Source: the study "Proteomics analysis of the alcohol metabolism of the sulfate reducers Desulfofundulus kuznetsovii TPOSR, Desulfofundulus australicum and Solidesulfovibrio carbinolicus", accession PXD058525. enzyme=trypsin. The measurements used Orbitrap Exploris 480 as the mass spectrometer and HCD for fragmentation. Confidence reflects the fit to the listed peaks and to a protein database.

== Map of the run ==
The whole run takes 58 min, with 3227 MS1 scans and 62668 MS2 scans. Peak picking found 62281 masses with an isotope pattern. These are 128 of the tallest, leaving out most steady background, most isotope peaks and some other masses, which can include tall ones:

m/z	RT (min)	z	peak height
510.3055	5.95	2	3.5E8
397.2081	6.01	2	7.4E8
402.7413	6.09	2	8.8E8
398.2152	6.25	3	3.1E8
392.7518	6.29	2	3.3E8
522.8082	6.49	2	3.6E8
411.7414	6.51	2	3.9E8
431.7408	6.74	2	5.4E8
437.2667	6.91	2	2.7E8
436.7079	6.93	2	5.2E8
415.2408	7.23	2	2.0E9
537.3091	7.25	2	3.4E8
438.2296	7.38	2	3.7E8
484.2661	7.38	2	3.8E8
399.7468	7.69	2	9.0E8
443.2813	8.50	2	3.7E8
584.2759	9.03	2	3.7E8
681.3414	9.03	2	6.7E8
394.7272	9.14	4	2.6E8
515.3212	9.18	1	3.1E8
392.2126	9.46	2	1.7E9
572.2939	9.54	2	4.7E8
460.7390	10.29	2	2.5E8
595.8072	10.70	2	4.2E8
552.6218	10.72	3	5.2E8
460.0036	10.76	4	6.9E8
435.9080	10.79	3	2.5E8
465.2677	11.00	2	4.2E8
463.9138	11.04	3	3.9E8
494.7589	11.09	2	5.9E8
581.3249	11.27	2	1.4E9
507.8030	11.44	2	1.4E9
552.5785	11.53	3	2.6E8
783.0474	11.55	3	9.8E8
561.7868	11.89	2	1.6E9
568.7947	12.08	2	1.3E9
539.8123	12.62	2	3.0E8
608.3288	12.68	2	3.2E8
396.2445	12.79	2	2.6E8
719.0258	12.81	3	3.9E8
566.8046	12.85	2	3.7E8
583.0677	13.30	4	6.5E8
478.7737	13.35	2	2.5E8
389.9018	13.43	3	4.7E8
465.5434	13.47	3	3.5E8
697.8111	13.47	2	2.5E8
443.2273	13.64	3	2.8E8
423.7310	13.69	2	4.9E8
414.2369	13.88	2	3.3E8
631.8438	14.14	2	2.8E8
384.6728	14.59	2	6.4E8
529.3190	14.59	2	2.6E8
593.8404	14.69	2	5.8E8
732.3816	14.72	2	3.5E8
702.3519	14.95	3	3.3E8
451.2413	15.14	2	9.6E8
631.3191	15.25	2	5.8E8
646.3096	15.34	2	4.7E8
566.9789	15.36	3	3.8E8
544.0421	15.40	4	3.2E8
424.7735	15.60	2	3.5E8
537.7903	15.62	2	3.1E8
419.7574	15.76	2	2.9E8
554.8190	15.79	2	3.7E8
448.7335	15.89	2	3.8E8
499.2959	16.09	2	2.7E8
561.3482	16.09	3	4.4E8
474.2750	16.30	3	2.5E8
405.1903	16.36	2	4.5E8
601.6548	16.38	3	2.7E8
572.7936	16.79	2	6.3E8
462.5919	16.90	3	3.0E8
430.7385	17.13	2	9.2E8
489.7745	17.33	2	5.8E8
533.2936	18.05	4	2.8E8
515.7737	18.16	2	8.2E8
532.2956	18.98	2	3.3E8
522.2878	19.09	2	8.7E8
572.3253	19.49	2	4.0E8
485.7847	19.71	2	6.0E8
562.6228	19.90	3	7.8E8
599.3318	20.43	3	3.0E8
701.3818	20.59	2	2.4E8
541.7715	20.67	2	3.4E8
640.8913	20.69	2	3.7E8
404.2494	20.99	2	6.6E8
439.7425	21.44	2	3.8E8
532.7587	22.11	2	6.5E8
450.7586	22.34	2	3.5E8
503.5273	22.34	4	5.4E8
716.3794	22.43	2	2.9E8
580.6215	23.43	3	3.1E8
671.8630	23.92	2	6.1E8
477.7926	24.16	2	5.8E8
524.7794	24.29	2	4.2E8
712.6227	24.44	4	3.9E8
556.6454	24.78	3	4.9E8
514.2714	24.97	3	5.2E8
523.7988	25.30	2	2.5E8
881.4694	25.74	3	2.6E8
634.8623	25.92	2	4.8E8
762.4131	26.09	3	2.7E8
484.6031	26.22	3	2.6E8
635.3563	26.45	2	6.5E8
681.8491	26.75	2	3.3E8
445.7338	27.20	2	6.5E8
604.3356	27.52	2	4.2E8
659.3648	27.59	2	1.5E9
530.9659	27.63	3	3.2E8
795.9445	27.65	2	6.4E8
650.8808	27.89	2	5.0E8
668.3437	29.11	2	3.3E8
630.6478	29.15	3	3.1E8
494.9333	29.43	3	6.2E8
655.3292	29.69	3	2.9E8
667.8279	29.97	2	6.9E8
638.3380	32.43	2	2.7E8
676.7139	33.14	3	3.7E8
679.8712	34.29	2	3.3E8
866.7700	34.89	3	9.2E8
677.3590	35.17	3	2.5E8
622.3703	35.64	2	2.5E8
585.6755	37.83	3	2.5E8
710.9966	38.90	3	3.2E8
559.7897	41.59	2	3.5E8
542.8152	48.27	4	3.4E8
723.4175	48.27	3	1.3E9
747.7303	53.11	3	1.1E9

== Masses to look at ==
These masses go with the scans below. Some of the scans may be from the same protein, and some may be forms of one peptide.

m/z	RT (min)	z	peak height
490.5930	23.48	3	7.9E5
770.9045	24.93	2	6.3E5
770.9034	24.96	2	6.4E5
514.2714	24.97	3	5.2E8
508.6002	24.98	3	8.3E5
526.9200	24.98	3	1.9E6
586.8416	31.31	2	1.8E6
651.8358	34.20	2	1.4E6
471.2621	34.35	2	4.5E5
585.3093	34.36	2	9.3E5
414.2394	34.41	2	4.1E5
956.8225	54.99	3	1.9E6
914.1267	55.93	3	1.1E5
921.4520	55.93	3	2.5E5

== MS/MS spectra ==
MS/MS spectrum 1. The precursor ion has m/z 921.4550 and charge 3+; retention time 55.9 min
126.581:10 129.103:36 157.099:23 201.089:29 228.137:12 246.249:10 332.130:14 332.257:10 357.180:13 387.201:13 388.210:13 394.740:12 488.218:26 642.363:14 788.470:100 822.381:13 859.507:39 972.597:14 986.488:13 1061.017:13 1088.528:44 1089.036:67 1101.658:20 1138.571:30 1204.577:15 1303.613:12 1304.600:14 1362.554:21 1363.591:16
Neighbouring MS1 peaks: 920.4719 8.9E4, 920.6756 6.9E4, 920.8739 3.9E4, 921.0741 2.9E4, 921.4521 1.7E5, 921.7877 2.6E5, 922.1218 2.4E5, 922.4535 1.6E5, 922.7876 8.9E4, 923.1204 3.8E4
Ranking:
1. GVAEMVGFMTGMEIDAELAPFAAALAK + a sodium ion in place of a proton (+21.982 Da) (site open) (confidence 0.40)
From: Uncharacterized protein (C3Y92_17685, A0A4P6HQB5, Solidesulfovibrio carbinolicus), if the peptide is right
Matched peaks:
129.10	a2
157.10	b2
201.09	int AE
228.14	b3
332.13	int AEM
357.18	b4
394.74	y8++
488.22	b5
788.47	y8
859.51	y9
972.60	y10
986.49	y19++
1088.53	y21++
1089.04	y21++ isotope
1101.66	y11
1303.61	y25++
1362.55	b13

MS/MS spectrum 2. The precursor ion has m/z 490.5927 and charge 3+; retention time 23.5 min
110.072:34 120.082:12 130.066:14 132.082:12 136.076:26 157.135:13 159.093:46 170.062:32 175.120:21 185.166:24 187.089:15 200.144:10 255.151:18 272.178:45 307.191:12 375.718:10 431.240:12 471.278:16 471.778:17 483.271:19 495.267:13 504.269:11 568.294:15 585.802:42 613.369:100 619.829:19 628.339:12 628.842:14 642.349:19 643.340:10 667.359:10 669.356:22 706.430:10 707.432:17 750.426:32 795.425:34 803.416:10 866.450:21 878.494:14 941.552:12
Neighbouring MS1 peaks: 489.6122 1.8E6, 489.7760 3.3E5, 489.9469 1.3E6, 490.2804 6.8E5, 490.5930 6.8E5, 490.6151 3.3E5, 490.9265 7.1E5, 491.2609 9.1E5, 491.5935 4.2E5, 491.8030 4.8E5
Ranking:
1. WIYEQHPELVR (confidence 0.99)
From: Uncharacterized protein (C3Y92_17685, A0A4P6HQB5, Solidesulfovibrio carbinolicus)
Matched peaks:
110.07	Imm-H
136.08	Imm-Y
159.09	Imm-W
175.12	y1
272.18	a2
307.19	y5++
375.72	y6++
495.27	y8-H2O++
504.27	y8++
585.80	y9++
613.37	y5
642.35	y10++
750.43	y6
878.49	y7

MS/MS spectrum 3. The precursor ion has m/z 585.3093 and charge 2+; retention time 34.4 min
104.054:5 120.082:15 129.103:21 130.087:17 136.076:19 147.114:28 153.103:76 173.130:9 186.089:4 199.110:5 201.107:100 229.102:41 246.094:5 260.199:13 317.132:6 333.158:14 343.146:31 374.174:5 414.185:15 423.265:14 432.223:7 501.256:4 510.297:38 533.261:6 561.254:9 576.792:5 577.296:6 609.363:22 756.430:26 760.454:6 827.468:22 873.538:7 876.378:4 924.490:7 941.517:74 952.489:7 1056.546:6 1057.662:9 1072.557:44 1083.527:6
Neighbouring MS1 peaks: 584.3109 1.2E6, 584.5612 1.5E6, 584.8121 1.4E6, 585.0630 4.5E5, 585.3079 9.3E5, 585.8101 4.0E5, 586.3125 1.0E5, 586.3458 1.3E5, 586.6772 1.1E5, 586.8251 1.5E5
Ranking:
1. PMNAFVSYLK (confidence 0.99)
From: Uncharacterized protein (C3Y92_17685, A0A4P6HQB5, Solidesulfovibrio carbinolicus)
Matched peaks:
104.05	Imm-M
120.08	Imm-F
129.10	y1-H2O
130.09	y1-NH3
136.08	Imm-Y
147.11	y1
186.09	int NA
201.11	a2
229.10	b2
246.09	int MN
260.20	y2
317.13	int MNA
333.16	int NAF
343.15	b3
414.19	b4
423.27	y3
510.30	y4
533.26	a5
561.25	b5
576.79	p-NH3++
577.30	p-NH3++ isotope
609.36	y5
756.43	y6
827.47	y7
924.49	y8-NH3
941.52	y8
1072.56	y9

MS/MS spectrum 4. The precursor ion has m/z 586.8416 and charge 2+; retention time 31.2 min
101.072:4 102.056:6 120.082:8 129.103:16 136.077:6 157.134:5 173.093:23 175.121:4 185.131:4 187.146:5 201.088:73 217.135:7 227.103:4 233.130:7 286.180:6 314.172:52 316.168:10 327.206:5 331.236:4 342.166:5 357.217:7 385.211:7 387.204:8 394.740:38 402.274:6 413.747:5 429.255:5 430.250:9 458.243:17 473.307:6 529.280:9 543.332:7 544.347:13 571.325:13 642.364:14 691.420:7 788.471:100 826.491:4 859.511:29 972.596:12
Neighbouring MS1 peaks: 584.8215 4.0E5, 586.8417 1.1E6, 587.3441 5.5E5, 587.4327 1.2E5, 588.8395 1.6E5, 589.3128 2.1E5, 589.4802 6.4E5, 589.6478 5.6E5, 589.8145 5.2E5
Ranking:
1. AELAPFAAALAK (confidence 0.99)
From: Uncharacterized protein (C3Y92_17685, A0A4P6HQB5, Solidesulfovibrio carbinolicus)
Matched peaks:
102.06	Imm-E
120.08	Imm-F
129.10	y1-H2O
157.13	int LA-CO
173.09	a2
185.13	int LA
201.09	b2
286.18	a3
314.17	b3
316.17	int APF
327.21	int AAAL
331.24	y3
357.22	a4
385.21	b4
387.20	int APFA
394.74	y8++
402.27	y4
429.26	int LAPF
458.24	int PFAAA
473.31	y5
544.35	y6
571.33	int PFAAAL
691.42	y7
788.47	y8
859.51	y9
972.60	y10

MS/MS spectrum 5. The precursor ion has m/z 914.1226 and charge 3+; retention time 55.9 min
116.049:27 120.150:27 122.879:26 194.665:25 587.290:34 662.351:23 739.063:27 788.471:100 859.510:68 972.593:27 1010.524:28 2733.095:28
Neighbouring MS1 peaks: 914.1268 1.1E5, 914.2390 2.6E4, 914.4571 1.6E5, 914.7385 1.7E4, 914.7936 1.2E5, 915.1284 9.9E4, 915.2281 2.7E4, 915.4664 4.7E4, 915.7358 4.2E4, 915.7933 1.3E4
Against scan 4, the neutral mass is about 1567.68 Da heavier. Recurring here: that scan's y8, y9 and y10.
Ranking:
1. GVAEMVGFMTGMEIDAELAPFAAALAK (confidence 0.60)
From: Uncharacterized protein (C3Y92_17685, A0A4P6HQB5, Solidesulfovibrio carbinolicus), if the peptide is right
Matched peaks:
587.29	b6
788.47	y8
859.51	y9
972.59	y10

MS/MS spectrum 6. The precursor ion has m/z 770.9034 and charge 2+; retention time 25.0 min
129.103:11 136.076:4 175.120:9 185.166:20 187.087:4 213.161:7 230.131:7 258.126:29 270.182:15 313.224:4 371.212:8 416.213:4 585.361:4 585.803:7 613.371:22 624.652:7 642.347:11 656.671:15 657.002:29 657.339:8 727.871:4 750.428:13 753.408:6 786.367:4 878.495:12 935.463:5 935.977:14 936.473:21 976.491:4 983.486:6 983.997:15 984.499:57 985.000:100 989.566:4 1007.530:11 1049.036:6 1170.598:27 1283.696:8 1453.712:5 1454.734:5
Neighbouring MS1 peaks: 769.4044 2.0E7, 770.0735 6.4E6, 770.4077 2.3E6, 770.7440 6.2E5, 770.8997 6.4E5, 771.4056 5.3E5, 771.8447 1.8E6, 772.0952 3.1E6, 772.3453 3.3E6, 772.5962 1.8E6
Against scan 2, this peptide measures about 71.04 Da heavier. The peaks in common include that scan's y1, y5, y6, y7, y9++ and y10++.
Ranking:
1. AWIYEQHPELVR (confidence 0.99)
From: Uncharacterized protein (C3Y92_17685, A0A4P6HQB5, Solidesulfovibrio carbinolicus)
Matched peaks:
136.08	Imm-Y
175.12	y1
230.13	a2
258.13	b2
371.21	b3
585.80	y9++
613.37	y5
642.35	y10++
750.43	y6
878.50	y7
1007.53	y8
1170.60	y9
1283.70	y10

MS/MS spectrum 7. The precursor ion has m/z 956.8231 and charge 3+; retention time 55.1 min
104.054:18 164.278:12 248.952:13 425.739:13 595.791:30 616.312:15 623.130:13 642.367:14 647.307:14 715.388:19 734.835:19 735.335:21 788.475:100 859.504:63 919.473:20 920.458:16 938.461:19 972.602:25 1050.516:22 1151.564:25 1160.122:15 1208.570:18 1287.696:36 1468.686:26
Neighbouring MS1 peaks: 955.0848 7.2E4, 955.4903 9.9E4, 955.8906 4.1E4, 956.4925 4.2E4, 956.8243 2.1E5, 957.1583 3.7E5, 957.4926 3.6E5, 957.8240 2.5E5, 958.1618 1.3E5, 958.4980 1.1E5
Compared with scan 4, this peptide measures about 1695.78 Da heavier. Recurring here: scan 4's y8, y9 and y10.
Ranking:
1. KGVAEMVGFMTGMEIDAELAPFAAALAK (confidence 0.90)
From: Uncharacterized protein (C3Y92_17685, A0A4P6HQB5, Solidesulfovibrio carbinolicus)
Matched peaks:
104.05	Imm-M
595.79	b12-H2O++
616.31	b6
715.39	b7
734.84	b14++
735.34	b14++ isotope
788.48	y8
859.50	y9
919.47	b9
972.60	y10
1050.52	b10
1151.56	b11
1208.57	b12
1287.70	y13
1468.69	b14

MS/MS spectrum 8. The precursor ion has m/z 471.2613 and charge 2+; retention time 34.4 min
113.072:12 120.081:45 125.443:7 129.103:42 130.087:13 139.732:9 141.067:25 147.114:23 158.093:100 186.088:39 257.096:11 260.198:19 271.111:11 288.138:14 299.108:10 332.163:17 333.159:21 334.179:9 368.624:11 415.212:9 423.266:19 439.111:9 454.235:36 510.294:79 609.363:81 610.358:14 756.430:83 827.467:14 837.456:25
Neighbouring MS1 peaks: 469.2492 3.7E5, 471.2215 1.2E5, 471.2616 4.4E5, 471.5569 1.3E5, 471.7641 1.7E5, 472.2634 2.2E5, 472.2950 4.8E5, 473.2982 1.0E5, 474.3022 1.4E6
Compared with scan 3, this peptide measures about 228.10 Da lighter. Recurring here: scan 3's y1, y2, y3, y4, y5, y6 and y7. Shifted by that mass: that scan's b4 to 186.09 (b2 here), b5 to 333.16 (b3 here).
Ranking:
1. NAFVSYLK (confidence 0.99)
From: Uncharacterized protein (C3Y92_17685, A0A4P6HQB5, Solidesulfovibrio carbinolicus)
Matched peaks:
120.08	Imm-F
129.10	y1-H2O
130.09	y1-NH3
147.11	y1
158.09	a2
186.09	b2
260.20	y2
333.16	b3
334.18	int FVS
423.27	y3
510.29	y4
609.36	y5
756.43	y6
827.47	y7

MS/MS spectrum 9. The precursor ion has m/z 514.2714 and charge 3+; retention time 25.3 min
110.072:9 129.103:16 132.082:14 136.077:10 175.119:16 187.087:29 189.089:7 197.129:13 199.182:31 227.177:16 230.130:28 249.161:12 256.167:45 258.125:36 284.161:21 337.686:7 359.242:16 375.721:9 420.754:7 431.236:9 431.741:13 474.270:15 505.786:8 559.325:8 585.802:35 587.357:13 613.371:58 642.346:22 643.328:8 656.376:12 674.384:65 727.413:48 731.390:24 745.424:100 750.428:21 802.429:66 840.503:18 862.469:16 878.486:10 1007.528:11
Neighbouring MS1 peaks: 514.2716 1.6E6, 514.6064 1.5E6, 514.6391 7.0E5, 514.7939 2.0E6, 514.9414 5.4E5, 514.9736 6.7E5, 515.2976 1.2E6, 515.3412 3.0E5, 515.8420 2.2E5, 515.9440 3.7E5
Same neutral mass as scan 6, at another charge and at about the same time. Shared peaks include that scan's b2, y1, y5, y6, y7, y8, y9++ and y10++.
Ranking:
1. AWIYEQHPELVR (confidence 0.99)
From: Uncharacterized protein (C3Y92_17685, A0A4P6HQB5, Solidesulfovibrio carbinolicus)
Matched peaks:
110.07	Imm-H
136.08	Imm-Y
175.12	y1
230.13	a2
258.13	b2
375.72	y6++
431.24	y7-NH3++
585.80	y9++
613.37	y5
642.35	y10++
750.43	y6
878.49	y7
1007.53	y8

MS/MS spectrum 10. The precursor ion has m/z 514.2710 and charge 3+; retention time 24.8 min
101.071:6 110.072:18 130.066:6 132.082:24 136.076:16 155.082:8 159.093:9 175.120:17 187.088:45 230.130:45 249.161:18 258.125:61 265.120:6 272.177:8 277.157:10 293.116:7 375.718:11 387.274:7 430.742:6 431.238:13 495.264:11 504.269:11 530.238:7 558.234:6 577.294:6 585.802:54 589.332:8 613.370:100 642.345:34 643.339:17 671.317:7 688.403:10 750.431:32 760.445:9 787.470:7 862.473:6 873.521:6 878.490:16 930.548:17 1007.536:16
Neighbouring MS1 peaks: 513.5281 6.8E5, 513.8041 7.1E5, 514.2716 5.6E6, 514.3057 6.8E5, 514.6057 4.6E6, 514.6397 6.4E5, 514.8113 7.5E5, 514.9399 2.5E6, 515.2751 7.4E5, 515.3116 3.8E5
The same neutral mass as scan 6, at another charge and at about the same time. Recurring here: scan 6's b2, y1, y5, y6, y7, y8, y9++ and y10++.
Ranking:
1. AWIYEQHPELVR (confidence 0.99)
From: Uncharacterized protein (C3Y92_17685, A0A4P6HQB5, Solidesulfovibrio carbinolicus)
Matched peaks:
101.07	Imm-Q
110.07	Imm-H
136.08	Imm-Y
159.09	Imm-W
175.12	y1
230.13	a2
249.16	int IY-CO
258.13	b2
265.12	int YE-CO
277.16	int IY
293.12	int YE
375.72	y6++
387.27	y3
430.74	y7-H2O++
431.24	y7-NH3++
495.26	y8-H2O++
504.27	y8++
558.23	int YEQH
577.29	y9-NH3++
585.80	y9++
613.37	y5
642.35	y10++
750.43	y6
878.49	y7
1007.54	y8

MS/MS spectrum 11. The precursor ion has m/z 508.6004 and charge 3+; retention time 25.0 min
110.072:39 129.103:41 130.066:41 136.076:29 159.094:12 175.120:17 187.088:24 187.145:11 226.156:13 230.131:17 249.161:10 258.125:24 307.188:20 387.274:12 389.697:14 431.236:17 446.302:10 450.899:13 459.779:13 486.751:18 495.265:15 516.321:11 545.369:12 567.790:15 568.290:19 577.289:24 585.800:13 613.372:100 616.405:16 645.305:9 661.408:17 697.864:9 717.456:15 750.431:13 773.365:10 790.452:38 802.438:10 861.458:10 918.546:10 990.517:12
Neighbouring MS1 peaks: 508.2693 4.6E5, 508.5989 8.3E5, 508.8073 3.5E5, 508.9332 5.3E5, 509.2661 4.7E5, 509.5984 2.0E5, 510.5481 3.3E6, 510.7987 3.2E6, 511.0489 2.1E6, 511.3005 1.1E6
Ranking:
1. AWIYEQ(-17.03)HPELVR (confidence 0.40)
From: Uncharacterized protein (C3Y92_17685, A0A4P6HQB5, Solidesulfovibrio carbinolicus), if the peptide is right
Matched peaks:
110.07	Imm-H
136.08	Imm-Y
159.09	Imm-W
175.12	y1
230.13	a2
258.13	b2
307.19	y5++
387.27	y3
431.24	y7++
486.75	y8-H2O++
516.32	y4
568.29	y9-H2O++
577.29	y9++
613.37	y5
645.31	b5-H2O
750.43	y6
861.46	y7

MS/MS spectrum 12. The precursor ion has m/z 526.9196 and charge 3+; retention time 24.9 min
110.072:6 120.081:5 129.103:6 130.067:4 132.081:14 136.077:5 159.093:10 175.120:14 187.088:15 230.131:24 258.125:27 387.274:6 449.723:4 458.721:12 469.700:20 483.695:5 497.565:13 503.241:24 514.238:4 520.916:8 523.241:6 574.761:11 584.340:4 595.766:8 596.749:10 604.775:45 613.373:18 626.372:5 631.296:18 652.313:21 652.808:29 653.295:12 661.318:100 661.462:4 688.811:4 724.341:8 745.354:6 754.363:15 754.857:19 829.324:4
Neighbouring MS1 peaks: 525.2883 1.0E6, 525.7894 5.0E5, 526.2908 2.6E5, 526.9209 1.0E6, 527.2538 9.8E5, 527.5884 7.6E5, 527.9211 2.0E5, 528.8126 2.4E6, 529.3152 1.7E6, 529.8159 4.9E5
Compared with scan 9, this peptide measures about 37.94 Da heavier. Shared peaks include scan 9's b2, y1 and y5. Shifted by that mass, divided by the ion's charge: that scan's y9++ to 604.78, y10++ to 661.32.
Ranking:
1. AWIYEQHPELVR with a calcium ion in place of two protons (+37.947 Da); the site is not settled (confidence 0.90)
From: Uncharacterized protein (C3Y92_17685, A0A4P6HQB5, Solidesulfovibrio carbinolicus)
Matched peaks:
110.07	Imm-H
136.08	Imm-Y
159.09	Imm-W
175.12	y1
230.13	a2
258.13	b2
387.27	y3
483.70	b7++
503.24	y11+++
514.24	y8-H2O++
520.92	p-H2O+++
523.24	y8++
595.77	y9-H2O++
596.75	b9++
604.78	y9++
613.37	y5
652.31	y10-H2O++
652.81	y10-NH3++
661.32	y10++
745.35	y11-H2O++
754.36	y11++
829.32	b6

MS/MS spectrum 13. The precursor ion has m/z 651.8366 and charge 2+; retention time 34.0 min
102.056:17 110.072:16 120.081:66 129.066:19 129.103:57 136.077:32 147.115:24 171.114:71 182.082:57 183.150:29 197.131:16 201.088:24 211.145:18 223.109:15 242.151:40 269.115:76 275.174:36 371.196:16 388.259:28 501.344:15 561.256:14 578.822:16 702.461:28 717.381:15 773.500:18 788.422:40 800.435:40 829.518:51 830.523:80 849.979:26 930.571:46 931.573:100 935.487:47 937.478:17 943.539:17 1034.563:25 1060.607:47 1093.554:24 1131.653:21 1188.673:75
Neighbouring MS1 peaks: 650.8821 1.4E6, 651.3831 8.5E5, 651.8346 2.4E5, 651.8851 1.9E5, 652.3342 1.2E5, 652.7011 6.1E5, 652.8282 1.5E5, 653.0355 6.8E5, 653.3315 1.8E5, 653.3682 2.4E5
Ranking:
1. KVFPMNAFVSY (confidence 0.99)
From: Uncharacterized protein (C3Y92_17685, A0A4P6HQB5, Solidesulfovibrio carbinolicus)
Matched peaks:
120.08	Imm-F
136.08	Imm-Y
182.08	y1
211.15	b2-NH3
269.12	y2
561.26	int PMNAF
717.38	b6
788.42	b7
935.49	b8
1034.56	b9

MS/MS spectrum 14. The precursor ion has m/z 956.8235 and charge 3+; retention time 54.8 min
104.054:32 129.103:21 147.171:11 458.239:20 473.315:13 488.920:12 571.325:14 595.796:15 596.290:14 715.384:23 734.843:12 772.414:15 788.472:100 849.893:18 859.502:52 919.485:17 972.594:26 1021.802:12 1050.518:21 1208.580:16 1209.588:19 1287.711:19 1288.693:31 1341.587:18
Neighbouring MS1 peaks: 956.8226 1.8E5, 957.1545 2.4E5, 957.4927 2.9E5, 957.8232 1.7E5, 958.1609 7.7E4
Same precursor as scan 7 and at about the same time. The peaks in common include scan 7's b9, b10, b12, b14++, y8, y9, y10 and y13.
Ranking:
1. KGVAEMVGFMTGMEIDAELAPFAAALAK (confidence 0.90)
From: Uncharacterized protein (C3Y92_17685, A0A4P6HQB5, Solidesulfovibrio carbinolicus)
Matched peaks:
104.05	Imm-M
129.10	y1-H2O
473.32	y5
571.33	int PFAAAL
595.80	b12-H2O++
596.29	b12-NH3++
715.38	b7
734.84	b14++
772.41	b8
788.47	y8
859.50	y9
919.49	b9
972.59	y10
1050.52	b10
1208.58	b12
1209.59	b12 isotope
1287.71	y13

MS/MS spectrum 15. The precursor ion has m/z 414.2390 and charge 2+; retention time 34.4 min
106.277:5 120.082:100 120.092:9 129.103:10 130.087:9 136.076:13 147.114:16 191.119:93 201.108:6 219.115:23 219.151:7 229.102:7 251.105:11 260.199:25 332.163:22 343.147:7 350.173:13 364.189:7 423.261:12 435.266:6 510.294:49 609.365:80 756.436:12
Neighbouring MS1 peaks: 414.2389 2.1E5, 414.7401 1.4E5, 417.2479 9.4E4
Against scan 8, this peptide measures about 114.04 Da lighter. Recurring here: that scan's y1, y2, y3, y4, y5 and y6. Shifted by that mass: scan 8's b3 to 219.12 (b2 here).
Ranking:
1. AFVSYLK (confidence 0.99)
From: Uncharacterized protein (C3Y92_17685, A0A4P6HQB5, Solidesulfovibrio carbinolicus)
Matched peaks:
120.08	Imm-F
129.10	y1-H2O
130.09	y1-NH3
136.08	Imm-Y
147.11	y1
191.12	a2
219.12	b2
251.11	int SY
260.20	y2
332.16	int VSY-H2O
350.17	int VSY
364.19	int SYL
423.26	y3
510.29	y4
609.37	y5
756.44	y6

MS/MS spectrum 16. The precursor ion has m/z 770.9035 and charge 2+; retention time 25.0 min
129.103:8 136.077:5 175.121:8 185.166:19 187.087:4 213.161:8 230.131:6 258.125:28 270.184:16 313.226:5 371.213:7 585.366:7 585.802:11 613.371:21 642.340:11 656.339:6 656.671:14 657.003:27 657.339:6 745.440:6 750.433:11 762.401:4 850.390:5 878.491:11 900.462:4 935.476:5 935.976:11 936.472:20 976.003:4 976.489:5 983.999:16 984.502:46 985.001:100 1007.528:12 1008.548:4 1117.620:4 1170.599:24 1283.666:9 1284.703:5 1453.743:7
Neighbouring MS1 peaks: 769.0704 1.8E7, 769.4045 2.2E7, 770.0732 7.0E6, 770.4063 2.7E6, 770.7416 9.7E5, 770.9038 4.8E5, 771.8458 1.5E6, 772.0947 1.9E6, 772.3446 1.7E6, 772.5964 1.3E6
Same neutral mass as scan 9, in a different charge state and at about the same time. The peaks in common include scan 9's b2, y1, y5, y6, y7, y8, y9++ and y10++.
Ranking:
1. AWIYEQHPELVR (confidence 0.99)
From: Uncharacterized protein (C3Y92_17685, A0A4P6HQB5, Solidesulfovibrio carbinolicus)
Matched peaks:
136.08	Imm-Y
175.12	y1
230.13	a2
258.13	b2
371.21	b3
585.80	y9++
613.37	y5
642.34	y10++
750.43	y6
762.40	p-NH3++
878.49	y7
1007.53	y8
1170.60	y9
1283.67	y10

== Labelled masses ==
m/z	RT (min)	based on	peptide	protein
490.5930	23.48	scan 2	WIYEQHPELVR	Uncharacterized protein (A0A4P6HQB5)
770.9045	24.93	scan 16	AWIYEQHPELVR	Uncharacterized protein (A0A4P6HQB5)
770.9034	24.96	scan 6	AWIYEQHPELVR	Uncharacterized protein (A0A4P6HQB5)
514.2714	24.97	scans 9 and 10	AWIYEQHPELVR	Uncharacterized protein (A0A4P6HQB5)
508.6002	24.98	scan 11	AWIYEQ(-17.03)HPELVR (only a guess)	Uncharacterized protein (A0A4P6HQB5), if the peptide is right
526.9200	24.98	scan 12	AWIYEQHPELVR and a calcium ion in place of two protons (+37.947 Da), position not fixed by the fragments	Uncharacterized protein (A0A4P6HQB5)
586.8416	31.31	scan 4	AELAPFAAALAK	Uncharacterized protein (A0A4P6HQB5)
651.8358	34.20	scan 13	KVFPMNAFVSY	Uncharacterized protein (A0A4P6HQB5)
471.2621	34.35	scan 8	NAFVSYLK	Uncharacterized protein (A0A4P6HQB5)
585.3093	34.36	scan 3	PMNAFVSYLK	Uncharacterized protein (A0A4P6HQB5)
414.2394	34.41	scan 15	AFVSYLK	Uncharacterized protein (A0A4P6HQB5)
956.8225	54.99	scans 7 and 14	KGVAEMVGFMTGMEIDAELAPFAAALAK	Uncharacterized protein (A0A4P6HQB5)
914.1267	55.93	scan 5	GVAEMVGFMTGMEIDAELAPFAAALAK (uncertain)	Uncharacterized protein (A0A4P6HQB5), if the peptide is right
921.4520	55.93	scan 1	GVAEMVGFMTGMEIDAELAPFAAALAK plus a sodium ion in place of a proton (+21.982 Da), site not determined (only a guess)	Uncharacterized protein (A0A4P6HQB5), if the peptide is right

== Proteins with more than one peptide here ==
- Scans 2, 3, 4, 6, 7, 8, 9, 10, 12, 13, 14, 15 and 16: 8 peptides of Uncharacterized protein (C3Y92_17685, A0A4P6HQB5, Solidesulfovibrio carbinolicus). These scans cover residues 6-18 and 27-66 of its 229 residues. Scans 1, 5 and 11 may belong here too.